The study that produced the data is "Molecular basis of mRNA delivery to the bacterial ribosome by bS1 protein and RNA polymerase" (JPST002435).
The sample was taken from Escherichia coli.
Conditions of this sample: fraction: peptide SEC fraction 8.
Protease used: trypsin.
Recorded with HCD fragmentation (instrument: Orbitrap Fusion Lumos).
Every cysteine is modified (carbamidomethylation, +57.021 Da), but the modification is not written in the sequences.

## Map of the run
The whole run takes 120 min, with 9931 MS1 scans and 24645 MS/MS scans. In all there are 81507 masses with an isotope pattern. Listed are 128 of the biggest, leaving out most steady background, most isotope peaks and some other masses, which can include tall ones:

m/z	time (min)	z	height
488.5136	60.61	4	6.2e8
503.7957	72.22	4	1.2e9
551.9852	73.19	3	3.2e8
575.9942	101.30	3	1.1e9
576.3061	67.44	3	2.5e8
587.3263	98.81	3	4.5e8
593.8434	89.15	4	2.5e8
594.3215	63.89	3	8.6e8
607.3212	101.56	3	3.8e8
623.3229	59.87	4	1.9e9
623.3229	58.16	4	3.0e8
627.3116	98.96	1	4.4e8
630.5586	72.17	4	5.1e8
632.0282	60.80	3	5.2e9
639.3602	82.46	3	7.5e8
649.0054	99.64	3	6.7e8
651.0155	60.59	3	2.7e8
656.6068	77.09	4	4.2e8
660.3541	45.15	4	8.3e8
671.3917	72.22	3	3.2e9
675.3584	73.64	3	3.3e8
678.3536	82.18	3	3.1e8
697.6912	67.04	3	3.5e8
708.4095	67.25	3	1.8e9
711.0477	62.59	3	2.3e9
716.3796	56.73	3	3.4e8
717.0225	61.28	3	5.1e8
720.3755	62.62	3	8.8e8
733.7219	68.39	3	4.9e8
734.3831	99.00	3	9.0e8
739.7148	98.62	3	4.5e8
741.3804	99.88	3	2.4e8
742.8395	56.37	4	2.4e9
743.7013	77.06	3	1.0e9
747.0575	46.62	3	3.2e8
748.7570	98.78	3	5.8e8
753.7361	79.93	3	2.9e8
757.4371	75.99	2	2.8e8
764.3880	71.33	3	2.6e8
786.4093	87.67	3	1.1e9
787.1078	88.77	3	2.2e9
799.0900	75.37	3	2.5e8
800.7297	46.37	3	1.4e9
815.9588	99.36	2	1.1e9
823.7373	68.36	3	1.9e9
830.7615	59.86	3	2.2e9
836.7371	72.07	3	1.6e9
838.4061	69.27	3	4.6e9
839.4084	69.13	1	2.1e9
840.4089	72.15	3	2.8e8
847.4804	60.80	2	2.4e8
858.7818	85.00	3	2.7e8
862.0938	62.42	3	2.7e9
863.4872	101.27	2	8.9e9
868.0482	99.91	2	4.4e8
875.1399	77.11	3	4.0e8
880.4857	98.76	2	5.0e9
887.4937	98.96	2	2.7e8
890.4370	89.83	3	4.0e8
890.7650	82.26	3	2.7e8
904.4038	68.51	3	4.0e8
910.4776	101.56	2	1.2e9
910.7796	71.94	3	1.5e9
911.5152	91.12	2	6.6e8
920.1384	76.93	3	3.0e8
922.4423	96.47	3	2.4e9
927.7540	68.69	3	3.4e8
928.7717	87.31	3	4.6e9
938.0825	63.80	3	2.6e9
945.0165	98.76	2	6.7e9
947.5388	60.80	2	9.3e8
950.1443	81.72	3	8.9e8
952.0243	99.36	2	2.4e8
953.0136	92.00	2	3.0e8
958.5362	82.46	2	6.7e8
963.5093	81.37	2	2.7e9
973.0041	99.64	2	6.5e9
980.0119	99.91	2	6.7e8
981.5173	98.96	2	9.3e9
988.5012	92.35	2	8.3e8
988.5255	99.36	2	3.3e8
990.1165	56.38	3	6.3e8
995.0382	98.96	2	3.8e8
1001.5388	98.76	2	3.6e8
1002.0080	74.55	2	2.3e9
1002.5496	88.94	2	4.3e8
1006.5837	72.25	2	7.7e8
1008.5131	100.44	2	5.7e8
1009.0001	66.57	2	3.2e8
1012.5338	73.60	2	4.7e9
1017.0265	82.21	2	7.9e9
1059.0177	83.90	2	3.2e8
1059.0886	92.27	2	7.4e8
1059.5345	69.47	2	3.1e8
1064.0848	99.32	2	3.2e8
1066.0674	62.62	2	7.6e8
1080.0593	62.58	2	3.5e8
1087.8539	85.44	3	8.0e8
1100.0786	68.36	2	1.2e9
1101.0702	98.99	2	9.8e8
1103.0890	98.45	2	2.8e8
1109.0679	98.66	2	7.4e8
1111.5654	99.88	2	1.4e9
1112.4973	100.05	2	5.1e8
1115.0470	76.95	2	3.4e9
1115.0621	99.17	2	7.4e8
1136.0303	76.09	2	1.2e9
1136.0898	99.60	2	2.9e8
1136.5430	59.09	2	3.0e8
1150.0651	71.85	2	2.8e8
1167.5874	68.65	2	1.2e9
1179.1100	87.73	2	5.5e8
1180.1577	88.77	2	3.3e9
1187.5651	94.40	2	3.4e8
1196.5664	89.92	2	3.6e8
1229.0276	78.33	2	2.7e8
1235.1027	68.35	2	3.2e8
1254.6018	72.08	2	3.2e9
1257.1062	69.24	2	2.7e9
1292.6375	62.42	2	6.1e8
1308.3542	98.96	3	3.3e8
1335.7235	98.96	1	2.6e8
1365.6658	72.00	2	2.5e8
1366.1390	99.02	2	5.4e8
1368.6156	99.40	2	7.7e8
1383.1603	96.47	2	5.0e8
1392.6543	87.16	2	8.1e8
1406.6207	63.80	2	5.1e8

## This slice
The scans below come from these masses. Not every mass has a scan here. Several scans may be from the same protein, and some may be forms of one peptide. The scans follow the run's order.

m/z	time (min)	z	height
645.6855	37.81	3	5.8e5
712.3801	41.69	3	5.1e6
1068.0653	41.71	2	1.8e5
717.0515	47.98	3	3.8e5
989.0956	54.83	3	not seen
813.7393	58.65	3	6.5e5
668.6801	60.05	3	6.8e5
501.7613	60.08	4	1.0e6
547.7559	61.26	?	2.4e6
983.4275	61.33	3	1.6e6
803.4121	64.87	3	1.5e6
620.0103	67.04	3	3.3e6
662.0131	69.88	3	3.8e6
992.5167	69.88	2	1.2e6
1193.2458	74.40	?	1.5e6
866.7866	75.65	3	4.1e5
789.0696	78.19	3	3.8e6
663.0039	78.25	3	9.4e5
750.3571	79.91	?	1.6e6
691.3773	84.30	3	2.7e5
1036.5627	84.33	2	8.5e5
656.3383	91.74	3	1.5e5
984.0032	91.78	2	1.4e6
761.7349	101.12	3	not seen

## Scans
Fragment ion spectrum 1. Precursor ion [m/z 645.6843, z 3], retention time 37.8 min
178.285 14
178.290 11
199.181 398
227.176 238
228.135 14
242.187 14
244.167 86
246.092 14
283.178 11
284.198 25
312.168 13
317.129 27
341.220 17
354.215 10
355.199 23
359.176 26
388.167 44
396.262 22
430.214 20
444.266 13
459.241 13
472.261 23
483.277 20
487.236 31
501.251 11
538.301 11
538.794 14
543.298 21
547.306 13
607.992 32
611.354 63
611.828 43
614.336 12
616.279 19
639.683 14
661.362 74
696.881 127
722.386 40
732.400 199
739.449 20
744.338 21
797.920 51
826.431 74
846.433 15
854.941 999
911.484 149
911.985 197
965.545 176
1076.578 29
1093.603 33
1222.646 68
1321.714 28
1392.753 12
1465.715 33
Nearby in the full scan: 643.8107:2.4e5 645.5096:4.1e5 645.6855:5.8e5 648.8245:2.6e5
Peak labels: 244.17 (y(2)) | 611.35 (y(6)) | 739.45 (y(7)) | 965.55 (y(9)) | 483.28 (y(9)++) | 1093.60 (y(10)) | 547.31 (y(10)++) | 1222.65 (y(11)) | 611.83 (y(11)++) | 1321.71 (y(12)) | 661.36 (y(12)++) | 1392.75 (y(13)) | 696.88 (y(13)++) | 732.40 (y(14)++) | 797.92 (y(15)++) | 826.43 (y(16)++) | 854.94 (y(17)++) | 911.48 (y(18)++) | 607.99 (y(18)+++) | 227.18 (b(2)) | 284.20 (b(3)) | 341.22 (b(4)) | 472.26 (b(5)) | 543.30 (b(6)) | 614.34 (b(7)) | 354.22 (y(3)-H2O) | 355.20 (y(3)-NH3) | 1076.58 (y(10)-NH3) | 538.30 (y(10)-H2O++) | 538.79 (y(10)-NH3++) | 199.18 (a(2)) | 444.27 (a(5)) | 639.68 (parent-H2O+++) | 228.14 (internal LGG) | 246.09 (internal GGM) | 317.13 (internal GGMA) | 359.18 (internal LGGM) | 911.99 (y(18)++ iso1)
ID: ILGGMAAVEQPEKPAAQPK
P(correct): 0.99
Source protein: Small ribosomal subunit protein uS3 (rpsC, P0A7V5)

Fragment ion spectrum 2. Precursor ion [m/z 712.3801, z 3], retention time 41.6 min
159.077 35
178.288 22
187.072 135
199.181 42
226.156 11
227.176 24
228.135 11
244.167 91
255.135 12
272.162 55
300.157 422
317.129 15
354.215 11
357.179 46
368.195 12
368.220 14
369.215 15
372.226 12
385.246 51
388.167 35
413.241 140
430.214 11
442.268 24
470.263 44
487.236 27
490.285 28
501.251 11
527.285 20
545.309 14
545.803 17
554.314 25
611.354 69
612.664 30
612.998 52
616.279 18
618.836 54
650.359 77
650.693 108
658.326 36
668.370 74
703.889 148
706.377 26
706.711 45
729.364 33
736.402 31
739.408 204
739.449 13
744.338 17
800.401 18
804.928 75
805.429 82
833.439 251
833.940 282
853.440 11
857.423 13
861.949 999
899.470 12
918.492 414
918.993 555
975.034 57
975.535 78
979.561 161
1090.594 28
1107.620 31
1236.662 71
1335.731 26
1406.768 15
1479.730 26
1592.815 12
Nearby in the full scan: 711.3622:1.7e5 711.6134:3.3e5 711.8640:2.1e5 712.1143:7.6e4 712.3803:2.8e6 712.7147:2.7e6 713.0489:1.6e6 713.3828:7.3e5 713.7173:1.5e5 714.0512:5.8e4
Relative to scan 1, this peptide measures about 200.09 Da heavier. The peaks in common include that scan's y(2), y(6) and y(7).
Peak labels: 244.17 (y(2)) | 372.23 (y(3)) | 611.35 (y(6)) | 739.45 (y(7)) | 979.56 (y(9)) | 490.29 (y(9)++) | 1107.62 (y(10)) | 554.31 (y(10)++) | 1236.66 (y(11)) | 618.84 (y(11)++) | 1335.73 (y(12)) | 668.37 (y(12)++) | 1406.77 (y(13)) | 703.89 (y(13)++) | 739.41 (y(14)++) | 804.93 (y(15)++) | 833.44 (y(16)++) | 861.95 (y(17)++) | 918.49 (y(18)++) | 612.66 (y(18)+++) | 975.03 (y(19)++) | 650.36 (y(19)+++) | 187.07 (b(2)) | 300.16 (b(3)) | 413.24 (b(4)) | 470.26 (b(5)) | 527.29 (b(6)) | 658.33 (b(7)) | 729.36 (b(8)) | 800.40 (b(9)) | 899.47 (b(10)) | 226.16 (y(2)-H2O) | 354.22 (y(3)-H2O) | 1090.59 (y(10)-NH3) | 545.31 (y(10)-H2O++) | 545.80 (y(10)-NH3++) | 853.44 (y(17)-NH3++) | 159.08 (a(2)) | 272.16 (a(3)) | 385.25 (a(4)) | 442.27 (a(5)) | 706.38 (parent-H2O+++) | 706.71 (parent-NH3+++) | 199.18 (internal IL-CO) | 227.18 (internal IL) | 228.14 (internal LGG) | 317.13 (internal GGMA) | 357.18 (internal VEQ) | 368.20 (internal PAAQ) | 369.22 (internal PE(+14.02)K) | 613.00 (y(18)+++ iso1) | 650.69 (y(19)+++ iso1) | 805.43 (y(15)++ iso1) | 833.94 (y(16)++ iso1) | 918.99 (y(18)++ iso1) | 975.54 (y(19)++ iso1)
ID: GEILGGMAAVEQPE(+14.02)KPAAQPK
P(correct): 0.85
Source protein: Small ribosomal subunit protein uS3 (rpsC, P0A7V5)

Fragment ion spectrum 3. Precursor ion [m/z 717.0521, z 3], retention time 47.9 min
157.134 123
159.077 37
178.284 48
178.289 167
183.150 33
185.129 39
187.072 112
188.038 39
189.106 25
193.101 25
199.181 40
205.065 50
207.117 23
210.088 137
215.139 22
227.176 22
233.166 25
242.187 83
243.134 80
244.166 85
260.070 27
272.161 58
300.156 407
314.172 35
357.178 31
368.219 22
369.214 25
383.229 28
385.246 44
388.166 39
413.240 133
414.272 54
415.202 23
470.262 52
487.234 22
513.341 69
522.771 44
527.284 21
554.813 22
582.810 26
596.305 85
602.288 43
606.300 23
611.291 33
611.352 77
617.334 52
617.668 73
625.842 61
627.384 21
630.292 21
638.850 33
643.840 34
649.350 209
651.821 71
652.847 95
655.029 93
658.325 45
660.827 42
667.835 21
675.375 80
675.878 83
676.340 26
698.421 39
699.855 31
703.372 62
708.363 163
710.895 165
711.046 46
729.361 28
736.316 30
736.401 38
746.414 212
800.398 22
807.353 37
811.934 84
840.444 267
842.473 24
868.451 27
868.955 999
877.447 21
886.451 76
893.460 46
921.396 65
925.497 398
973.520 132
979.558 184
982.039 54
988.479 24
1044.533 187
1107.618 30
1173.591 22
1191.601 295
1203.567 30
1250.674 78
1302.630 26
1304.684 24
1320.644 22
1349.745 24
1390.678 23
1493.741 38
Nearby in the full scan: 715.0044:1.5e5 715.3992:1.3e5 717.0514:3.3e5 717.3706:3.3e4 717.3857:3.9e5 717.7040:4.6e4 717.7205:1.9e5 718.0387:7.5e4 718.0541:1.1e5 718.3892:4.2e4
Relative to scan 2, this peptide measures about 14.02 Da heavier. Recurring here: that scan's b(6), b(7), b(8), b(9), y(2), y(6), y(9) and y(10). Moved by the same mass, divided by the ion's charge: that scan's y(11) to 1250.67, y(11)++ to 625.84, y(12) to 1349.75, y(12)++ to 675.38, y(13)++ to 710.90.
Peak labels: 244.17 (y(2)) | 611.35 (y(6)) | 979.56 (y(9)) | 1107.62 (y(10)) | 1250.67 (y(11)) | 625.84 (y(11)++) | 1349.75 (y(12)) | 675.38 (y(12)++) | 710.90 (y(13)++) | 746.41 (y(14)++) | 811.93 (y(15)++) | 840.44 (y(16)++) | 868.96 (y(17)++) | 925.50 (y(18)++) | 982.04 (y(19)++) | 655.03 (y(19)+++) | 187.07 (b(2)) | 300.16 (b(3)) | 413.24 (b(4)) | 470.26 (b(5)) | 527.28 (b(6)) | 658.33 (b(7)) | 729.36 (b(8)) | 800.40 (b(9)) | 617.33 (y(11)-NH3++) | 973.52 (y(19)-NH3++) | 159.08 (a(2)) | 272.16 (a(3)) | 385.25 (a(4)) | 711.05 (parent-H2O+++) | 199.18 (internal IL-CO) | 215.14 (internal EI-CO) | 227.18 (internal IL) | 243.13 (internal EI) | 314.17 (internal AVE(+14.02)) | 369.21 (internal PE(+14.02)K) | 675.88 (y(12)++ iso1)
ID: GEILGGMAAVE(+14.02)QPE(+14.02)KPAAQPK
P(correct): 0.80
Other candidates: GEILGGMAAVE(+14.02)QPEK(+14.02)PAAQPK (0.10)
Same sequence; the site is what is uncertain.
Source protein: Small ribosomal subunit protein uS3 (rpsC, P0A7V5)

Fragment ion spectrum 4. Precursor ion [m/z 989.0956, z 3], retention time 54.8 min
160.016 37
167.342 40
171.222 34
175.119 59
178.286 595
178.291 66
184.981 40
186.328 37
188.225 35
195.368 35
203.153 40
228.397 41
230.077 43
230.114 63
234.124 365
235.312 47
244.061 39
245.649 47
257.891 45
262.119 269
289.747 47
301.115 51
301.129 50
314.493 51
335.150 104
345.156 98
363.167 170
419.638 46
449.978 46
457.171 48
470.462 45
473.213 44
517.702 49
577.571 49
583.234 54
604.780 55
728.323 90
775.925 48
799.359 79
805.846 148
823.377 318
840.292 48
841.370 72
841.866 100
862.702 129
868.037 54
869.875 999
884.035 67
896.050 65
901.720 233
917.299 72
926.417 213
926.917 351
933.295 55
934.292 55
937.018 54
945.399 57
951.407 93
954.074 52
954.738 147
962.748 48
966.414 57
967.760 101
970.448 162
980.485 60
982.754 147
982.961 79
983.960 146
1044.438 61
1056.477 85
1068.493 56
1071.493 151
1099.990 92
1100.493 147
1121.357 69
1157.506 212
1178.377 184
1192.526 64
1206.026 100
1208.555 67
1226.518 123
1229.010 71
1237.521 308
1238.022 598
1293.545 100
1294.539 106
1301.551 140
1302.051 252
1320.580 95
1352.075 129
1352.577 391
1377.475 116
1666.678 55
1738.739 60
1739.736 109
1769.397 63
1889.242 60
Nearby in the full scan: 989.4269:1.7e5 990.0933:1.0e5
Peak labels: 175.12 (y(1)) | 335.15 (y(2)) | 823.38 (y(6)) | 970.45 (y(7)) | 1071.49 (y(8)) | 1208.56 (y(9)) | 604.78 (y(9)++) | 805.85 (y(13)++) | 841.37 (y(14)++) | 1738.74 (y(15)) | 869.88 (y(15)++) | 926.42 (y(16)++) | 982.96 (y(17)++) | 1056.48 (y(18)++) | 1099.99 (y(19)++) | 1157.51 (y(20)++) | 1237.52 (y(21)++) | 1301.55 (y(22)++) | 868.04 (y(22)+++) | 1352.08 (y(23)++) | 901.72 (y(23)+++) | 262.12 (b(2)) | 363.17 (b(3)) | 1226.52 (b(10)) | 1229.01 (y(21)-NH3++) | 345.16 (b(3)-H2O) | 473.21 (b(4)-H2O) | 234.12 (a(2)) | 982.75 (parent-H2O+++) | 230.11 (internal TQ) | 841.87 (y(14)++ iso1) | 926.92 (y(16)++ iso1) | 1100.49 (y(19)++ iso1) | 1238.02 (y(21)++ iso1) | 1302.05 (y(22)++ iso1) | 1352.58 (y(23)++ iso1) | 1739.74 (y(15) iso1)
ID: NFTQCDSM(+15.99)LIGANCGAHTFPYVECR as its M+1 isotope
P(correct): 0.99
Source protein: Iron-sulfur cluster assembly protein SufB (sufB, P77522)

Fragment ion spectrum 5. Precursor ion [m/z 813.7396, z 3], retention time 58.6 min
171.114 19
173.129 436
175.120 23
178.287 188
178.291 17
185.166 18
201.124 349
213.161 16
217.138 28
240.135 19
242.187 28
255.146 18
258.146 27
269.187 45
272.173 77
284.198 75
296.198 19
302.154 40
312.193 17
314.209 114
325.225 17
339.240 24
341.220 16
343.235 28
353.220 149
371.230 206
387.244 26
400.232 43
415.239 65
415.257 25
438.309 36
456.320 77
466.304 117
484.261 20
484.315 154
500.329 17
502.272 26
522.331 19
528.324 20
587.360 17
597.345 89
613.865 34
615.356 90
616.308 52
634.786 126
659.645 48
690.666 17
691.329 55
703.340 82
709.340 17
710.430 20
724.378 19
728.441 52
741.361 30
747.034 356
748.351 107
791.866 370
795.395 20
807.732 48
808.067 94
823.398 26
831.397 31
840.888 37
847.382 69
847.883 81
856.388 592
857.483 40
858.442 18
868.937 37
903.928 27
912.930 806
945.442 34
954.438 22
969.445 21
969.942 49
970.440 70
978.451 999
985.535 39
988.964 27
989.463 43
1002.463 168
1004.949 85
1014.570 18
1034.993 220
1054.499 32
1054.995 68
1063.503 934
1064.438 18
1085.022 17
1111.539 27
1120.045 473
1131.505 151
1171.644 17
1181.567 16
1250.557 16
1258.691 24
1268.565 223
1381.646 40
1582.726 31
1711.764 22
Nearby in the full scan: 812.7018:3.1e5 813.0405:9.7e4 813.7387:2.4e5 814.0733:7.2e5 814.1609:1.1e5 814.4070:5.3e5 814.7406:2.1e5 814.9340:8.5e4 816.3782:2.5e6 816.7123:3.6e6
Peak labels: 175.12 (y(1)) | 272.17 (y(2)) | 400.23 (y(3)) | 616.31 (y(5)) | 703.34 (y(6)) | 831.40 (y(7)) | 945.44 (y(8)) | 1002.46 (y(9)) | 1131.51 (y(10)) | 1268.57 (y(11)) | 634.79 (y(11)++) | 1381.65 (y(12)) | 691.33 (y(12)++) | 748.35 (y(13)++) | 1582.73 (y(14)) | 791.87 (y(14)++) | 1711.76 (y(15)) | 856.39 (y(15)++) | 912.93 (y(16)++) | 978.45 (y(17)++) | 1034.99 (y(18)++) | 1063.50 (y(19)++) | 709.34 (y(19)+++) | 1120.05 (y(20)++) | 747.03 (y(20)+++) | 201.12 (b(2)) | 314.21 (b(3)) | 371.23 (b(4)) | 484.32 (b(5)) | 615.36 (b(6)) | 728.44 (b(7)) | 857.48 (b(8)) | 1171.64 (b(11)) | 868.94 (b(16)++) | 255.15 (y(2)-NH3) | 1250.56 (y(11)-H2O) | 847.38 (y(15)-H2O++) | 847.88 (y(15)-NH3++) | 969.45 (y(17)-H2O++) | 969.94 (y(17)-NH3++) | 1054.50 (y(19)-H2O++) | 1055.00 (y(19)-NH3++) | 1111.54 (y(20)-NH3++) | 296.20 (b(3)-H2O) | 353.22 (b(4)-H2O) | 466.30 (b(5)-H2O) | 597.35 (b(6)-H2O) | 710.43 (b(7)-H2O) | 173.13 (a(2)) | 343.24 (a(4)) | 456.32 (a(5)) | 587.36 (a(6)) | 807.73 (parent-H2O+++) | 808.07 (parent-NH3+++) | 171.11 (internal IG) | 284.20 (internal IIG) | 302.15 (internal GLM) | 415.24 (internal IGLM) | 970.44 (y(17)-NH3++ iso1)
ID: SIIGLMIESNIHEGNQSSEQPR
P(correct): 0.99
Source protein: Phospho-2-dehydro-3-deoxyheptonate aldolase, Tyr-sensitive (aroF, P00888)

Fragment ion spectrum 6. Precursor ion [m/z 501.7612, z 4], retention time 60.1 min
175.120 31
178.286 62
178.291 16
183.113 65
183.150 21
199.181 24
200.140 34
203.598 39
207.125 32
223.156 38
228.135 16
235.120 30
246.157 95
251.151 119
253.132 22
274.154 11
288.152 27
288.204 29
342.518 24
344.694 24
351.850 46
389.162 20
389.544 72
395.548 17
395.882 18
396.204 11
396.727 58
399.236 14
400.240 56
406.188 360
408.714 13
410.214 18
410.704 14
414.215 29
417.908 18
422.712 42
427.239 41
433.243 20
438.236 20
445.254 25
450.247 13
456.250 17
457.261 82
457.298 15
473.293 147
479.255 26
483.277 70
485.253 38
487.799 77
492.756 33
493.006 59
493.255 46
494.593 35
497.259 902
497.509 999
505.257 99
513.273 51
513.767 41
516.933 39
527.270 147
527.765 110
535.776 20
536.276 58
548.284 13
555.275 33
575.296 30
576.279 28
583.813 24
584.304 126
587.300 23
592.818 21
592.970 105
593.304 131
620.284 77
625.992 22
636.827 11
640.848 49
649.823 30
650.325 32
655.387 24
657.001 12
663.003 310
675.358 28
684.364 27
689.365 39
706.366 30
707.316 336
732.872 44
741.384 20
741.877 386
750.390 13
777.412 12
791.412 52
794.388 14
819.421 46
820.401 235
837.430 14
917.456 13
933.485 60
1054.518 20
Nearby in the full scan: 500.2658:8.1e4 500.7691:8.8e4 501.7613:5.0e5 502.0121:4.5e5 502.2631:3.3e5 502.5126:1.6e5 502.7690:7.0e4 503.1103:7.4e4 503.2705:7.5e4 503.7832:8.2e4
Peak labels: 175.12 (y(1)) | 246.16 (y(2)) | 406.19 (y(3)) | 203.60 (y(3)++) | 505.26 (y(4)) | 253.13 (y(4)++) | 620.28 (y(5)) | 707.32 (y(6)) | 820.40 (y(7)) | 410.70 (y(7)++) | 933.49 (y(8)) | 535.78 (y(9)++) | 584.30 (y(10)++) | 649.82 (y(11)++) | 706.37 (y(12)++) | 516.93 (y(13)+++) | 555.28 (y(14)+++) | 592.97 (y(15)+++) | 625.99 (y(16)+++) | 228.14 (b(2)) | 456.25 (b(4)) | 593.30 (b(5)) | 837.43 (b(7)) | 536.28 (b(9)++) | 592.82 (b(10)++) | 395.55 (b(10)+++) | 433.24 (b(11)+++) | 750.39 (b(13)++) | 389.16 (y(3)-NH3) | 438.24 (b(4)-H2O) | 575.30 (b(5)-H2O) | 576.28 (b(5)-NH3) | 288.15 (b(5)-H2O++) | 689.37 (b(6)-NH3) | 344.69 (b(6)-H2O++) | 819.42 (b(7)-H2O) | 410.21 (b(7)-H2O++) | 917.46 (b(8)-NH3) | 1054.52 (b(9)-NH3) | 527.27 (b(9)-H2O++) | 527.77 (b(9)-NH3++) | 583.81 (b(10)-H2O++) | 640.85 (b(11)-NH3++) | 684.36 (b(12)-NH3++) | 741.38 (b(13)-H2O++) | 741.88 (b(13)-NH3++) | 791.41 (b(14)-NH3++) | 200.14 (a(2)) | 497.26 (parent-H2O++++) | 497.51 (parent-NH3++++) | 207.13 (internal PH-CO) | 223.16 (internal HL-CO) | 235.12 (internal PH) | 251.15 (internal HL) | 395.88 (b(10)+++ iso1) | 650.33 (y(11)++ iso1)
ID: QVLDHLMPHLLSDVCAR
P(correct): 0.99
Source protein: Bifunctional glutamine synthetase adenylyltransferase/adenylyl-removing enzyme (glnE, P30870)

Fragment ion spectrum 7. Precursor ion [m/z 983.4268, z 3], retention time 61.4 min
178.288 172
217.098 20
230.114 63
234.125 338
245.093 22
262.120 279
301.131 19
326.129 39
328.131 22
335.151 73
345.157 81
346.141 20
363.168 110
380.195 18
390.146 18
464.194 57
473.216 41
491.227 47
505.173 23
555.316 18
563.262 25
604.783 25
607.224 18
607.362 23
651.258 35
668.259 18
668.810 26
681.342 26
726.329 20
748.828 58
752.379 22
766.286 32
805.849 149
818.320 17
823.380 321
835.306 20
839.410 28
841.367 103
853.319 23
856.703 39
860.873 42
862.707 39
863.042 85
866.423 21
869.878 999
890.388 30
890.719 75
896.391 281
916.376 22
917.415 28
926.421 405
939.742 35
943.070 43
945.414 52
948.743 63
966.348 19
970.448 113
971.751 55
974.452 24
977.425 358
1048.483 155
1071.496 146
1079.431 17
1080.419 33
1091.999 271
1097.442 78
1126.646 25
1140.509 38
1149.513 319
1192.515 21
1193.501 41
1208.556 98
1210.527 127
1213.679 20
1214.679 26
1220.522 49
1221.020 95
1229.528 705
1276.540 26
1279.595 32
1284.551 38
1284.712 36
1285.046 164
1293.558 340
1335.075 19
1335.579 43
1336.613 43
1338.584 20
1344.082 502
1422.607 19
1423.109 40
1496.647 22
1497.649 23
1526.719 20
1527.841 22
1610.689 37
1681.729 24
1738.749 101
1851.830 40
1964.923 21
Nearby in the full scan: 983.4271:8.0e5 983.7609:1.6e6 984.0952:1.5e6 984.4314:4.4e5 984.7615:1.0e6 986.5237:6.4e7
Peak labels: 335.15 (y(2)) | 464.19 (y(3)) | 563.26 (y(4)) | 726.33 (y(5)) | 823.38 (y(6)) | 970.45 (y(7)) | 1071.50 (y(8)) | 1208.56 (y(9)) | 604.78 (y(9)++) | 1279.60 (y(10)) | 1336.61 (y(11)) | 668.81 (y(11)++) | 1496.65 (y(12)) | 748.83 (y(12)++) | 1610.69 (y(13)) | 805.85 (y(13)++) | 1681.73 (y(14)) | 841.37 (y(14)++) | 1738.75 (y(15)) | 869.88 (y(15)++) | 1851.83 (y(16)) | 926.42 (y(16)++) | 1964.92 (y(17)) | 1048.48 (y(18)++) | 1092.00 (y(19)++) | 1149.51 (y(20)++) | 1229.53 (y(21)++) | 1293.56 (y(22)++) | 862.71 (y(22)+++) | 1344.08 (y(23)++) | 896.39 (y(23)+++) | 945.41 (y(24)+++) | 262.12 (b(2)) | 363.17 (b(3)) | 491.23 (b(4)) | 651.26 (b(5)) | 766.29 (b(6)) | 853.32 (b(7)) | 1097.44 (b(9)) | 1210.53 (b(10)) | 1338.58 (b(12)) | 1193.50 (b(21)++) | 860.87 (y(15)-H2O++) | 917.42 (y(16)-H2O++) | 974.45 (y(17)-NH3++) | 1140.51 (y(20)-H2O++) | 1220.52 (y(21)-H2O++) | 1221.02 (y(21)-NH3++) | 1284.55 (y(22)-H2O++) | 1285.05 (y(22)-NH3++) | 1335.08 (y(23)-H2O++) | 1335.58 (y(23)-NH3++) | 245.09 (b(2)-NH3) | 345.16 (b(3)-H2O) | 346.14 (b(3)-NH3) | 473.22 (b(4)-H2O) | 835.31 (b(7)-H2O) | 966.35 (b(8)-H2O) | 1079.43 (b(9)-H2O) | 1080.42 (b(9)-NH3) | 1192.52 (b(10)-H2O) | 234.13 (a(2)) | 977.43 (parent-H2O+++) | 230.11 (internal TQ) | 390.15 (internal TQC) | 505.17 (internal TQCD) | 863.04 (y(22)+++ iso1) | 1497.65 (y(12) iso1)
ID: NFTQCDSMLIGANCGAHTFPYVECR
P(correct): 0.99
Source protein: Iron-sulfur cluster assembly protein SufB (sufB, P77522)

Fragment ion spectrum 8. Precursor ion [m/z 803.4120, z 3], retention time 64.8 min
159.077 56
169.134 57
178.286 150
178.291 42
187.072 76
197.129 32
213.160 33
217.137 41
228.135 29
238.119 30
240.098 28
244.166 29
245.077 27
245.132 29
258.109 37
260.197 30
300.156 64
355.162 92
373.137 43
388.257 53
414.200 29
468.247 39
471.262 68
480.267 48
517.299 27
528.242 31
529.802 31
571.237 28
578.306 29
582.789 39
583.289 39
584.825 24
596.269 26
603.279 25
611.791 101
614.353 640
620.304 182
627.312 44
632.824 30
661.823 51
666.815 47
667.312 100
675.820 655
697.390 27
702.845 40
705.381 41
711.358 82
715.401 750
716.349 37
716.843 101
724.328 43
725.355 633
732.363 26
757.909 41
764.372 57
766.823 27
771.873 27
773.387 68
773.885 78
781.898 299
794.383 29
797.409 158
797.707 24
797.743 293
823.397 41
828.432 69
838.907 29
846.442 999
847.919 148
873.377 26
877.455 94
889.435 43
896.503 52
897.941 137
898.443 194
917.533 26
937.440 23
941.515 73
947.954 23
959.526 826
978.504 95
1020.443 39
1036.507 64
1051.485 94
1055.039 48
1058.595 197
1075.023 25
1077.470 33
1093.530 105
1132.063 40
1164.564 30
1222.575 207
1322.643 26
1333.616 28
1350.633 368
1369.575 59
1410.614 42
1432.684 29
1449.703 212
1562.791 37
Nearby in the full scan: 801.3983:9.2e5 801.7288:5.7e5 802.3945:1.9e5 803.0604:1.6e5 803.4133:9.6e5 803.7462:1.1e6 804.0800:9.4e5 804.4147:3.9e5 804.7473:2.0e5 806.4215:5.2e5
Peak labels: 260.20 (y(2)) | 388.26 (y(3)) | 517.30 (y(4)) | 614.35 (y(5)) | 715.40 (y(6)) | 846.44 (y(7)) | 959.53 (y(8)) | 480.27 (y(8)++) | 1058.60 (y(9)) | 529.80 (y(9)++) | 1055.04 (y(18)++) | 187.07 (b(2)) | 300.16 (b(3)) | 414.20 (b(4)) | 528.24 (b(5)) | 627.31 (b(6)) | 764.37 (b(7)) | 877.46 (b(8)) | 978.50 (b(9)) | 1093.53 (b(10)) | 1222.58 (b(11)) | 611.79 (b(11)++) | 1350.63 (b(12)) | 675.82 (b(12)++) | 1449.70 (b(13)) | 725.36 (b(13)++) | 1562.79 (b(14)) | 781.90 (b(14)++) | 897.94 (b(16)++) | 1075.02 (b(19)++) | 697.39 (y(6)-H2O) | 828.43 (y(7)-H2O) | 941.52 (y(8)-H2O) | 471.26 (y(8)-H2O++) | 584.83 (y(10)-H2O++) | 603.28 (b(11)-NH3++) | 1333.62 (b(12)-NH3) | 666.82 (b(12)-H2O++) | 667.31 (b(12)-NH3++) | 1432.68 (b(13)-NH3) | 716.35 (b(13)-H2O++) | 716.84 (b(13)-NH3++) | 773.39 (b(14)-NH3++) | 838.91 (b(15)-NH3++) | 889.44 (b(16)-NH3++) | 159.08 (a(2)) | 1322.64 (a(12)) | 797.41 (parent-H2O+++) | 797.74 (parent-NH3+++) | 213.16 (internal VL) | 217.14 (internal LM-CO) | 228.14 (internal LN) | 240.10 (internal EQ-H2O) | 245.08 (internal DE) | 245.13 (internal LM) | 258.11 (internal EQ) | 355.16 (internal PEQ) | 373.14 (internal DEQ) | 468.25 (internal PEQL) | 773.89 (b(14)-NH3++ iso1) | 898.44 (b(16)++ iso1)
ID: DALNNVHITDEQVLMTPEQLK
P(correct): 0.99
Source protein: Phospho-2-dehydro-3-deoxyheptonate aldolase, Tyr-sensitive (aroF, P00888)

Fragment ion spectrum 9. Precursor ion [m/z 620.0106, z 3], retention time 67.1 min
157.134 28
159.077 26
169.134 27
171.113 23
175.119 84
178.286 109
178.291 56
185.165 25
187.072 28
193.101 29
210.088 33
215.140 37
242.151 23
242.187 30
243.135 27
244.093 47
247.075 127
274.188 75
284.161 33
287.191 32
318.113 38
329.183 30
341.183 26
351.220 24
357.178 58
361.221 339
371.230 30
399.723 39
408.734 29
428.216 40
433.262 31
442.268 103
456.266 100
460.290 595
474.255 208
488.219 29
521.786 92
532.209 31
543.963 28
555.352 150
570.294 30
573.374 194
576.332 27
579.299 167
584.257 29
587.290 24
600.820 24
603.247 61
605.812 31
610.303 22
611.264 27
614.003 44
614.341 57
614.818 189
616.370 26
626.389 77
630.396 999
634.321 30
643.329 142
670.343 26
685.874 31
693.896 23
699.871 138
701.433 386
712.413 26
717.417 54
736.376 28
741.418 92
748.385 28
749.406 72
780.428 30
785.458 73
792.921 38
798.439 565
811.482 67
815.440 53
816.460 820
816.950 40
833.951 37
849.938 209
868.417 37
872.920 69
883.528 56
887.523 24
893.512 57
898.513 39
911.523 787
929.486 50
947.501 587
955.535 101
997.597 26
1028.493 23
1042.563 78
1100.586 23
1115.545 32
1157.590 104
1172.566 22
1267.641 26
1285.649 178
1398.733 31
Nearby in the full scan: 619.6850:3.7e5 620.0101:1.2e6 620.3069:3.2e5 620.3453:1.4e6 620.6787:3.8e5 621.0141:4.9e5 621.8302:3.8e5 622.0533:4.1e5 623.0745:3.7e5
Peak labels: 175.12 (y(1)) | 274.19 (y(2)) | 361.22 (y(3)) | 460.29 (y(4)) | 573.37 (y(5)) | 287.19 (y(5)++) | 630.40 (y(6)) | 701.43 (y(7)) | 351.22 (y(7)++) | 816.46 (y(8)) | 408.73 (y(8)++) | 947.50 (y(9)) | 474.26 (y(9)++) | 242.19 (b(2)) | 371.23 (b(3)) | 442.27 (b(4)) | 555.35 (b(5)) | 626.39 (b(6)) | 741.42 (b(7)) | 798.44 (b(8)) | 399.72 (b(8)++) | 911.52 (b(9)) | 456.27 (b(9)++) | 1042.56 (b(10)) | 521.79 (b(10)++) | 1157.59 (b(11)) | 579.30 (b(11)++) | 614.82 (b(12)++) | 1285.65 (b(13)) | 643.33 (b(13)++) | 1398.73 (b(14)) | 699.87 (b(14)++) | 749.41 (b(15)++) | 792.92 (b(16)++) | 929.49 (y(9)-H2O) | 1100.59 (y(11)-NH3) | 780.43 (b(8)-H2O) | 893.51 (b(9)-H2O) | 570.29 (b(11)-H2O++) | 605.81 (b(12)-H2O++) | 1267.64 (b(13)-H2O) | 634.32 (b(13)-H2O++) | 883.53 (a(9)) | 614.00 (parent-H2O+++) | 614.34 (parent-NH3+++) | 159.08 (internal AD-CO) | 171.11 (internal GI) | 187.07 (internal AD) | 215.14 (internal IE-CO) | 242.15 (internal AGL) | 243.14 (internal IE) | 244.09 (internal ADG) | 247.08 (internal MD) | 318.11 (internal MDA) | 357.18 (internal LADG)
ID: KIEALADGIMDAGLVSVR
P(correct): 0.99
Source protein: Uncharacterized GST-like protein YibF (yibF, P0ACA1)

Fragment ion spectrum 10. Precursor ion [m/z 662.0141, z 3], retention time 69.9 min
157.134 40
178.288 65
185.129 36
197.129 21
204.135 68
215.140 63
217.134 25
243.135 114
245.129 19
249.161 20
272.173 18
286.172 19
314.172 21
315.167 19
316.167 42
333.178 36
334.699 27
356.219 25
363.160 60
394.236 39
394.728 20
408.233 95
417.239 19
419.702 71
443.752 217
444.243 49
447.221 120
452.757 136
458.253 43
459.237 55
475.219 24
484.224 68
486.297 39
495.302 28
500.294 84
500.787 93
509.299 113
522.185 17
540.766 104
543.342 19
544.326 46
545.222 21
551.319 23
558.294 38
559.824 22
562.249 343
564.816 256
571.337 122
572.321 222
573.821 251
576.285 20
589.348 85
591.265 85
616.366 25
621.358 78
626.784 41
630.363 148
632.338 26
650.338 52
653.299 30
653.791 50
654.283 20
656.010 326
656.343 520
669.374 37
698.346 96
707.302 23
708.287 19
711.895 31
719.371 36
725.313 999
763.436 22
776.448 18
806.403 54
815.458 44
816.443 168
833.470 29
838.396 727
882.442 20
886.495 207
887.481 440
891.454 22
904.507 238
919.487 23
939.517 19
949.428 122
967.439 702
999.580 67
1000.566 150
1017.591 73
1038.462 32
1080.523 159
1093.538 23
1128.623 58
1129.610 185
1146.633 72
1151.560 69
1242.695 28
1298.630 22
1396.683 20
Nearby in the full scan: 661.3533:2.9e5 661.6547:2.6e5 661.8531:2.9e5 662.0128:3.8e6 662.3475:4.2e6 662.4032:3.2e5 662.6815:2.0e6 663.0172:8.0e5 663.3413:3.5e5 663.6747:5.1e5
Peak labels: 204.14 (y(2)) | 333.18 (y(3)) | 447.22 (y(4)) | 562.25 (y(5)) | 725.31 (y(6)) | 363.16 (y(6)++) | 838.40 (y(7)) | 419.70 (y(7)++) | 967.44 (y(8)) | 484.22 (y(8)++) | 1080.52 (y(9)) | 540.77 (y(9)++) | 1151.56 (y(10)) | 576.29 (y(10)++) | 1298.63 (y(11)) | 698.35 (y(12)++) | 589.35 (b(5)) | 833.47 (b(7)) | 417.24 (b(7)++) | 904.51 (b(8)) | 452.76 (b(8)++) | 1017.59 (b(9)) | 509.30 (b(9)++) | 1146.63 (b(10)) | 573.82 (b(10)++) | 630.36 (b(11)++) | 711.90 (b(12)++) | 315.17 (y(3)-H2O) | 545.22 (y(5)-NH3) | 707.30 (y(6)-H2O) | 708.29 (y(6)-NH3) | 949.43 (y(8)-H2O) | 475.22 (y(8)-H2O++) | 919.49 (y(16)-H2O++) | 458.25 (b(4)-H2O) | 459.24 (b(4)-NH3) | 571.34 (b(5)-H2O) | 572.32 (b(5)-NH3) | 286.17 (b(5)-H2O++) | 669.37 (b(6)-NH3) | 334.70 (b(6)-H2O++) | 815.46 (b(7)-H2O) | 816.44 (b(7)-NH3) | 408.23 (b(7)-H2O++) | 886.50 (b(8)-H2O) | 887.48 (b(8)-NH3) | 443.75 (b(8)-H2O++) | 444.24 (b(8)-NH3++) | 999.58 (b(9)-H2O) | 1000.57 (b(9)-NH3) | 500.29 (b(9)-H2O++) | 500.79 (b(9)-NH3++) | 1128.62 (b(10)-H2O) | 1129.61 (b(10)-NH3) | 564.82 (b(10)-H2O++) | 1242.70 (b(11)-NH3) | 621.36 (b(11)-H2O++) | 882.44 (b(15)-NH3++) | 656.01 (parent-H2O+++) | 656.34 (parent-NH3+++) | 157.13 (internal AI-CO) | 185.13 (internal AI) | 215.14 (internal IE-CO) | 217.13 (internal PF-CO) | 243.14 (internal IE) | 245.13 (internal PF) | 314.17 (internal AIE) | 316.17 (internal PFA) | 356.22 (internal IEL) | 522.19 (internal YDNE) | 558.29 (internal PFAIE)
ID: QPLHIPFAIELYDNEGK
P(correct): 0.99
Source protein: Aminopeptidase N (pepN, P04825)

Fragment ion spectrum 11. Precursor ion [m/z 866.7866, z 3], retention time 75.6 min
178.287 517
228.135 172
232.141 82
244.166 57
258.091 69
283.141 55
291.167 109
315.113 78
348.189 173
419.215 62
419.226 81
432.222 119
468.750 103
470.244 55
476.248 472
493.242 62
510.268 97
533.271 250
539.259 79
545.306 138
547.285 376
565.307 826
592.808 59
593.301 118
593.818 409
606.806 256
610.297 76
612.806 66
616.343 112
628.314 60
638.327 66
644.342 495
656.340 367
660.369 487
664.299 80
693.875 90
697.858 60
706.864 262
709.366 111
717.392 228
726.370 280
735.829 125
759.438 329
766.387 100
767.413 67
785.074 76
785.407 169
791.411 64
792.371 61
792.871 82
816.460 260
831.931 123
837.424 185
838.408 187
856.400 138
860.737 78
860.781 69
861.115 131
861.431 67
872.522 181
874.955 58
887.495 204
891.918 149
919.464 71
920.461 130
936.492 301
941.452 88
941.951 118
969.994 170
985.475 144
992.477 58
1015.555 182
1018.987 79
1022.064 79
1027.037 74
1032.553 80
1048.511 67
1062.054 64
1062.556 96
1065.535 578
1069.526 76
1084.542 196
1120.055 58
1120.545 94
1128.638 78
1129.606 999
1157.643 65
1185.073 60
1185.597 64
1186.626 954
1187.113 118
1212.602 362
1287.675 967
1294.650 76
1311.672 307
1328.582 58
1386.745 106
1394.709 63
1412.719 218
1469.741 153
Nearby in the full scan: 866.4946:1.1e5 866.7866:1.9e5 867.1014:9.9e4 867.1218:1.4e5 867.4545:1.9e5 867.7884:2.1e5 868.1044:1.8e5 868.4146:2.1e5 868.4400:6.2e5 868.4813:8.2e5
Peak labels: 291.17 (y(3)) | 348.19 (y(4)) | 419.23 (y(5)) | 476.25 (y(6)) | 547.29 (y(7)) | 660.37 (y(8)) | 759.44 (y(9)) | 872.52 (y(10)) | 1032.55 (y(11)) | 1129.61 (y(12)) | 565.31 (y(12)++) | 1186.63 (y(13)) | 593.82 (y(13)++) | 1287.68 (y(14)) | 644.34 (y(14)++) | 1386.75 (y(15)) | 693.88 (y(15)++) | 767.41 (y(16)++) | 831.93 (y(17)++) | 228.14 (b(2)) | 510.27 (b(5)) | 638.33 (b(6)) | 766.39 (b(7)) | 837.42 (b(8)) | 936.49 (b(9)) | 1065.54 (b(10)) | 1212.60 (b(11)) | 1311.67 (b(12)) | 1412.72 (b(13)) | 1469.74 (b(14)) | 493.24 (b(5)-NH3) | 919.46 (b(9)-NH3) | 1048.51 (b(10)-NH3) | 1294.65 (b(12)-NH3) | 1394.71 (b(13)-H2O) | 860.78 (parent-H2O+++) | 861.12 (parent-NH3+++) | 258.09 (internal PC) | 283.14 (internal PGQ) | 315.11 (internal GPC) | 470.24 (internal PCLV) | 539.26 (internal PGQQQ) | 610.30 (internal PGQQQA)
ID: LNPGQQQAVEFVTGPCLVLAGAGSGK
P(correct): 0.99
Source protein: ATP-dependent DNA helicase Rep (rep, P09980)

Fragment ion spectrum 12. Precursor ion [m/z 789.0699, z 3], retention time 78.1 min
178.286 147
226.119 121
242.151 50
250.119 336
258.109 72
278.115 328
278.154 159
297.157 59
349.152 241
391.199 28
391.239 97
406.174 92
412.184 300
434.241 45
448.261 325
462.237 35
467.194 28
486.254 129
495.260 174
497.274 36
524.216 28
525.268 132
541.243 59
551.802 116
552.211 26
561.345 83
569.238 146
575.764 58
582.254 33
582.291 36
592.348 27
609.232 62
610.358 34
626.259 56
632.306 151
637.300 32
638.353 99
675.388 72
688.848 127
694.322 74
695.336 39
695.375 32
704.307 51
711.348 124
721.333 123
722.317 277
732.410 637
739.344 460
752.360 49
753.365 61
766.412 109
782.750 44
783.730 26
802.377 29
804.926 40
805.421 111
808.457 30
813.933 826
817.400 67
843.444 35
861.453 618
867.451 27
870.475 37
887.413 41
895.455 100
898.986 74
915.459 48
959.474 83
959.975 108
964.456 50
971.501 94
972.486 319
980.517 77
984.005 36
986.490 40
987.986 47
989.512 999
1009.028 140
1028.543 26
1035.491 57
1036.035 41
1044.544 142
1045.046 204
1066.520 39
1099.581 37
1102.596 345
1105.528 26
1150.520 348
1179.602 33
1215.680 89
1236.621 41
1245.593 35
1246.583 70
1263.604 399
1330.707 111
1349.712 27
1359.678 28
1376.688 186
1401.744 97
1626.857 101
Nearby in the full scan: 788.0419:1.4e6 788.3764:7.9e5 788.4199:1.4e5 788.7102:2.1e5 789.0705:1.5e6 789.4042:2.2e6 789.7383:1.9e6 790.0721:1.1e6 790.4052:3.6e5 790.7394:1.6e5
Peak labels: 278.15 (y(2)) | 391.24 (y(3)) | 448.26 (y(4)) | 561.35 (y(5)) | 675.39 (y(6)) | 732.41 (y(7)) | 861.45 (y(8)) | 989.51 (y(9)) | 495.26 (y(9)++) | 1102.60 (y(10)) | 551.80 (y(10)++) | 1215.68 (y(11)) | 1330.71 (y(12)) | 1401.74 (y(13)) | 1626.86 (y(15)) | 813.93 (y(15)++) | 870.48 (y(16)++) | 898.99 (y(17)++) | 980.52 (y(18)++) | 1009.03 (y(19)++) | 1044.54 (y(20)++) | 278.12 (b(2)) | 349.15 (b(3)) | 406.17 (b(4)) | 569.24 (b(5)) | 626.26 (b(6)) | 739.34 (b(7)) | 964.46 (b(9)) | 1035.49 (b(10)) | 1150.52 (b(11)) | 1263.60 (b(12)) | 1376.69 (b(13)) | 843.44 (y(8)-H2O) | 971.50 (y(9)-H2O) | 972.49 (y(9)-NH3) | 486.25 (y(9)-H2O++) | 804.93 (y(15)-H2O++) | 805.42 (y(15)-NH3++) | 1036.04 (y(20)-NH3++) | 552.21 (b(5)-NH3) | 609.23 (b(6)-NH3) | 721.33 (b(7)-H2O) | 722.32 (b(7)-NH3) | 1245.59 (b(12)-H2O) | 1246.58 (b(12)-NH3) | 250.12 (a(2)) | 541.24 (a(5)) | 711.35 (a(7)) | 226.12 (internal PQ) | 242.15 (internal IQ) | 258.11 (internal QE) | 297.16 (internal PQA) | 391.20 (internal GYGL) | 412.18 (internal PQAD) | 525.27 (internal PQADL) | 638.35 (internal PQADLI) | 1045.05 (y(20)++ iso1)
ID: NYAGYGLPQADLIQEGNIGLMK
P(correct): 0.99
Source protein: RNA polymerase sigma factor RpoH (rpoH, P0AGB5)

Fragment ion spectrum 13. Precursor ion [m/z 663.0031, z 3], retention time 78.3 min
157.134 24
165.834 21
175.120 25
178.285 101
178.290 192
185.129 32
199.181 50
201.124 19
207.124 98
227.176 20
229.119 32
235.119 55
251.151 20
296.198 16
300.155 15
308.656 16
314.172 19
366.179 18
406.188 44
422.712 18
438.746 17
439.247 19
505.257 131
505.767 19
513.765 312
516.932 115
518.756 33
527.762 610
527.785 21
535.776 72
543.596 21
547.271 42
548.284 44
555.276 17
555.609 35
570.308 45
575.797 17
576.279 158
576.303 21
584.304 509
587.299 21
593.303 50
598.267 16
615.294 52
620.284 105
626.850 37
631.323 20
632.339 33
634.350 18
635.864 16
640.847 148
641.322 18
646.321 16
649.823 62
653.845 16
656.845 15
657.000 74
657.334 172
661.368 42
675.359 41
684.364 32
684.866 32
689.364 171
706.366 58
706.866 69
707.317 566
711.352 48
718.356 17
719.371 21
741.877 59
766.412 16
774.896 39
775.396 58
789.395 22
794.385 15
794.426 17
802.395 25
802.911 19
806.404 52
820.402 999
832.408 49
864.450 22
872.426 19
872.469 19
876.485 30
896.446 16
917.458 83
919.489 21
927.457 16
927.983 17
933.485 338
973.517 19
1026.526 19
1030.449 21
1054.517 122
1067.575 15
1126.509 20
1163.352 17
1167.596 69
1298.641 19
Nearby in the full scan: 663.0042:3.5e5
Against scan 6, this peptide measures about 17.03 Da lighter. Shared peaks include that scan's y(4), y(5), y(6), y(8), y(9)++, y(11)++, y(12)++ and y(14)+++. Moved by the same mass, divided by the ion's charge: that scan's b(5) to 576.28, b(7) to 820.40, b(9)++ to 527.76, b(10)++ to 584.30, b(13)++ to 741.88.
Peak labels: 175.12 (y(1)) | 406.19 (y(3)) | 505.26 (y(4)) | 620.28 (y(5)) | 707.32 (y(6)) | 933.49 (y(8)) | 535.78 (y(9)++) | 1298.64 (y(11)) | 649.82 (y(11)++) | 706.37 (y(12)++) | 774.90 (y(13)++) | 832.41 (y(14)++) | 555.28 (y(14)+++) | 576.28 (b(5)) | 689.36 (b(6)) | 820.40 (b(7)) | 917.46 (b(8)) | 1054.52 (b(9)) | 527.76 (b(9)++) | 1167.60 (b(10)) | 584.30 (b(10)++) | 640.85 (b(11)++) | 684.36 (b(12)++) | 741.88 (b(13)++) | 802.40 (b(7)-H2O) | 518.76 (b(9)-H2O++) | 575.80 (b(10)-NH3++) | 632.34 (b(11)-NH3++) | 675.36 (b(12)-H2O++) | 296.20 (a(3)) | 548.28 (a(5)) | 661.37 (a(6)) | 1026.53 (a(9)) | 657.00 (parent-H2O+++) | 657.33 (parent-NH3+++) | 199.18 (internal LL-CO) | 201.12 (internal LS) | 207.12 (internal PH-CO) | 227.18 (internal LL) | 229.12 (internal LD) | 235.12 (internal PH) | 251.15 (internal HL) | 366.18 (internal LDH) | 576.30 (b(10)-NH3++ iso1) | 684.87 (b(12)++ iso1) | 706.87 (y(12)++ iso1) | 775.40 (y(13)++ iso1)
ID: (-17.03)-QVLDHLMPHLLSDVCAR
P(correct): 0.99
Source protein: Bifunctional glutamine synthetase adenylyltransferase/adenylyl-removing enzyme (glnE, P30870)

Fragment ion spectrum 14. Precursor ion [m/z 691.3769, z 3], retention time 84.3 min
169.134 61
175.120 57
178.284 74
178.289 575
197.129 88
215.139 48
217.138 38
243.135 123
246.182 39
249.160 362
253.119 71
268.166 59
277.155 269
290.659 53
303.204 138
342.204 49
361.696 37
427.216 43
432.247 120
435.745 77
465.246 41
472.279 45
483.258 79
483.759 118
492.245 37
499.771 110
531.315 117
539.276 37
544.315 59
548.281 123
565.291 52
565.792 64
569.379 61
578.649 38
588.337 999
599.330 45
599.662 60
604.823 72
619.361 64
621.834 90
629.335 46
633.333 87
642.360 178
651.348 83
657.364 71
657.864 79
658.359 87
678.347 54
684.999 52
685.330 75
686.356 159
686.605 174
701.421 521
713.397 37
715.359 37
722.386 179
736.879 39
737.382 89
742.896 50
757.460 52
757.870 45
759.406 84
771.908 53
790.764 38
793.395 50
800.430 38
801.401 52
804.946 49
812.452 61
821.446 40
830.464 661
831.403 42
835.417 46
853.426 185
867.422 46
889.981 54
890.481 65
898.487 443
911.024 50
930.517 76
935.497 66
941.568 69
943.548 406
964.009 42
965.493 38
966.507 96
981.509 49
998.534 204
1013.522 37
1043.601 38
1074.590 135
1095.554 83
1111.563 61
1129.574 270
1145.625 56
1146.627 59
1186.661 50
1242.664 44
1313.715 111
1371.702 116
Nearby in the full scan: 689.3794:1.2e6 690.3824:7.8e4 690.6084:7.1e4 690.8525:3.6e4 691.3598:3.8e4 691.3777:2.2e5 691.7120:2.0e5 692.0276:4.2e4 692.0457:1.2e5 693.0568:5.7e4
Peak labels: 246.18 (y(2)) | 303.20 (y(3)) | 432.25 (y(4)) | 531.32 (y(5)) | 588.34 (y(6)) | 701.42 (y(7)) | 830.46 (y(8)) | 943.55 (y(9)) | 472.28 (y(9)++) | 1074.59 (y(10)) | 1145.63 (y(11)) | 1313.72 (y(13)) | 657.36 (y(13)++) | 800.43 (y(16)++) | 898.49 (y(18)++) | 599.33 (y(18)+++) | 277.16 (b(2)) | 544.32 (b(5)) | 658.36 (b(6)) | 759.41 (b(7)) | 998.53 (b(10)) | 1129.57 (b(11)) | 1242.66 (b(12)) | 1371.70 (b(13)) | 812.45 (y(8)-H2O) | 889.98 (y(18)-NH3++) | 981.51 (b(10)-NH3) | 1111.56 (b(11)-H2O) | 249.16 (a(2)) | 169.13 (internal PV-CO) | 197.13 (internal PV) | 215.14 (internal LE-CO) | 243.14 (internal LE) | 268.17 (internal PVA) | 483.26 (internal PVANT) | 599.66 (y(18)+++ iso1) | 657.86 (y(13)++ iso1) | 890.48 (y(18)-NH3++ iso1) | 1146.63 (y(11) iso1)
ID: LYPVANTPAAMLELGVEGVK
P(correct): 0.99
Source protein: Endonuclease III (nth, P0AB83)

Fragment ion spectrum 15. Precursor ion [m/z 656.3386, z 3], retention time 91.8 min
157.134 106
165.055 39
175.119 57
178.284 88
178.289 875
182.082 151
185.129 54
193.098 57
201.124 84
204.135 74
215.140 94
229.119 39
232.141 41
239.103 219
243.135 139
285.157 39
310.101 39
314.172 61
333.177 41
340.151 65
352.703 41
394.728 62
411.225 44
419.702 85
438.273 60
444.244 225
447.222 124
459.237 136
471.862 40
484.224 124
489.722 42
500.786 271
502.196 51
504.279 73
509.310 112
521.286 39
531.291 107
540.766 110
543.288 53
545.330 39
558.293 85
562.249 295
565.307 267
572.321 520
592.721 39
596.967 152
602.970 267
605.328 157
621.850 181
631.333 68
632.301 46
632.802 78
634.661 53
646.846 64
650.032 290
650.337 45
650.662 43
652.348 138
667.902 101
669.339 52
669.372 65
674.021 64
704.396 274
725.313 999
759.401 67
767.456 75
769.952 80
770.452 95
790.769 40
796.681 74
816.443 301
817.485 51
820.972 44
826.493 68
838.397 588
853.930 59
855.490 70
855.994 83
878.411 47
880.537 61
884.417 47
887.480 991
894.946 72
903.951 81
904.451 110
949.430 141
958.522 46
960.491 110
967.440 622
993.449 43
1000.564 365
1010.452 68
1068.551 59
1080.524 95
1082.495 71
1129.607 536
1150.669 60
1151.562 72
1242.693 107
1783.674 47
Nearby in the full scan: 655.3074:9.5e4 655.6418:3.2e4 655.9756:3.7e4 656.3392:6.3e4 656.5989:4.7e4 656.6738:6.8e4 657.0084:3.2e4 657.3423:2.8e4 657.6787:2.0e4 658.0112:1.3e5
Compared with scan 10, this peptide measures about 17.03 Da lighter. Recurring here: scan 10's y(6), y(7), y(7)++, y(8), y(8)++, y(9), y(9)++ and y(10). Moved by the same mass, divided by the ion's charge: that scan's b(5) to 572.32, b(7) to 816.44, b(8) to 887.48, b(8)++ to 444.24, b(9) to 1000.56.
Peak labels: 204.14 (y(2)) | 333.18 (y(3)) | 447.22 (y(4)) | 562.25 (y(5)) | 725.31 (y(6)) | 838.40 (y(7)) | 419.70 (y(7)++) | 967.44 (y(8)) | 484.22 (y(8)++) | 1080.52 (y(9)) | 540.77 (y(9)++) | 1151.56 (y(10)) | 459.24 (b(4)) | 572.32 (b(5)) | 669.37 (b(6)) | 816.44 (b(7)) | 887.48 (b(8)) | 444.24 (b(8)++) | 1000.56 (b(9)) | 500.79 (b(9)++) | 1129.61 (b(10)) | 565.31 (b(10)++) | 1242.69 (b(11)) | 621.85 (b(11)++) | 949.43 (y(8)-H2O) | 652.35 (b(6)-NH3) | 650.34 (parent-H2O+++) | 650.66 (parent-NH3+++) | 157.13 (internal AI-CO) | 185.13 (internal AI) | 215.14 (internal IE-CO) | 243.14 (internal IE) | 314.17 (internal AIE) | 558.29 (internal PFAIE)
ID: (-17.03)-QPLHIPFAIELYDNEGK
P(correct): 0.99
Source protein: Aminopeptidase N (pepN, P04825)

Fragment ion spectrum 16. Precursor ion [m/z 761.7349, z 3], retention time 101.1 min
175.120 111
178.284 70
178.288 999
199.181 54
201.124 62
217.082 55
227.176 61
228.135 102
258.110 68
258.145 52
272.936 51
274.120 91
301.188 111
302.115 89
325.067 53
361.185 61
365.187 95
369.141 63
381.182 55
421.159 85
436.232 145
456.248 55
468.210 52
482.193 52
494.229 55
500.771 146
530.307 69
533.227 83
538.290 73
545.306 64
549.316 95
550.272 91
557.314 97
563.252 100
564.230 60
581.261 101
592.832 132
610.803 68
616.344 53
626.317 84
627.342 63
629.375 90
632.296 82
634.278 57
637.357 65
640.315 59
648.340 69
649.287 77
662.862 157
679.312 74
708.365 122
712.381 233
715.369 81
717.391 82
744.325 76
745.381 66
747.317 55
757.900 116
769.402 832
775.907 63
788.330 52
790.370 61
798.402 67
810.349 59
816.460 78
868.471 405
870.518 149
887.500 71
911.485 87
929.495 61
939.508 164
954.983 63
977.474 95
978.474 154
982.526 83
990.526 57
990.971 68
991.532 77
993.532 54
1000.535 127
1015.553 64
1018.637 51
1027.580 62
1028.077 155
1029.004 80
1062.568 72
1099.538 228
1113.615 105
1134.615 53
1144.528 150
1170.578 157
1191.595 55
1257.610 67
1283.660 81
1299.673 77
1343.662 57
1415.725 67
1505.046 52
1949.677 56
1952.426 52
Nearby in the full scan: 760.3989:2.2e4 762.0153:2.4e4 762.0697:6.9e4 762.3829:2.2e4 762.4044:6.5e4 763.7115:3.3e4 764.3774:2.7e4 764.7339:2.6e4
Peak labels: 175.12 (y(1)) | 436.23 (y(3)) | 549.32 (y(4)) | 712.38 (y(5)) | 769.40 (y(6)) | 868.47 (y(7)) | 939.51 (y(8)) | 1099.54 (y(9)) | 550.27 (y(9)++) | 1170.58 (y(10)) | 1283.66 (y(11)) | 217.08 (b(2)) | 715.37 (b(7)) | 929.50 (b(9)) | 1000.54 (b(10)) | 1113.62 (b(11)) | 1415.73 (b(14)) | 775.91 (y(14)-H2O++) | 626.32 (b(6)-H2O) | 798.40 (b(8)-H2O) | 911.49 (b(9)-H2O) | 982.53 (b(10)-H2O) | 228.14 (internal AVG)
ID: TDTVNLATIAIACAVGYLNFR
P(correct): 0.99
Source protein: Uncharacterized GST-like protein YibF (yibF, P0ACA1)

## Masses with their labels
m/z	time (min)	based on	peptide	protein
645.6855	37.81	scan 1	ILGGMAAVEQPEKPAAQPK	rpsC
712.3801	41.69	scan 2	GEILGGMAAVEQPE(+14.02)KPAAQPK	rpsC
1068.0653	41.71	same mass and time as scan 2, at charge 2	GEILGGMAAVEQPE(+14.02)KPAAQPK	rpsC
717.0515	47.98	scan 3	GEILGGMAAVE(+14.02)QPE(+14.02)KPAAQPK (site uncertain)	rpsC
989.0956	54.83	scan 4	NFTQCDSM(+15.99)LIGANCGAHTFPYVECR as its M+1 isotope	sufB
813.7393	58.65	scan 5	SIIGLMIESNIHEGNQSSEQPR	aroF
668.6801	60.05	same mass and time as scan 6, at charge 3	QVLDHLMPHLLSDVCAR	glnE
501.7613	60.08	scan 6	QVLDHLMPHLLSDVCAR	glnE
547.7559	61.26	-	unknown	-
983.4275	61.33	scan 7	NFTQCDSMLIGANCGAHTFPYVECR	sufB
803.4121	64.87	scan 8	DALNNVHITDEQVLMTPEQLK	aroF
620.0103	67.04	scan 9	KIEALADGIMDAGLVSVR	yibF
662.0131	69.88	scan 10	QPLHIPFAIELYDNEGK	pepN
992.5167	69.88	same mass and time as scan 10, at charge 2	QPLHIPFAIELYDNEGK	pepN
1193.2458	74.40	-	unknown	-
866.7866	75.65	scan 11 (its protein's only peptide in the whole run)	LNPGQQQAVEFVTGPCLVLAGAGSGK	rep (rests on one peptide)
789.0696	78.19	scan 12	NYAGYGLPQADLIQEGNIGLMK	rpoH
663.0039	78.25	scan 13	(-17.03)-QVLDHLMPHLLSDVCAR	glnE
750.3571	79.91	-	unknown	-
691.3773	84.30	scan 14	LYPVANTPAAMLELGVEGVK	nth
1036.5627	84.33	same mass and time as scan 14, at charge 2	LYPVANTPAAMLELGVEGVK	nth
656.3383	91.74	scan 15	(-17.03)-QPLHIPFAIELYDNEGK	pepN
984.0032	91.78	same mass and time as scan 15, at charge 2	(-17.03)-QPLHIPFAIELYDNEGK	pepN
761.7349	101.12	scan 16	TDTVNLATIAIACAVGYLNFR	yibF

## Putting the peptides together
- Scans 1, 2 and 3: 2 peptides of Small ribosomal subunit protein uS3 (rpsC, P0A7V5). These scans cover residues 205-225 of its 233 residues.
- Scans 5 and 8: 2 peptides of Phospho-2-dehydro-3-deoxyheptonate aldolase, Tyr-sensitive (aroF, P00888). These scans cover residues 4-24 and 296-317 of its 356 residues.
- Scans 9 and 16: 2 peptides of Uncharacterized GST-like protein YibF (yibF, P0ACA1). These scans cover residues 92-109 and 148-168 of its 202 residues.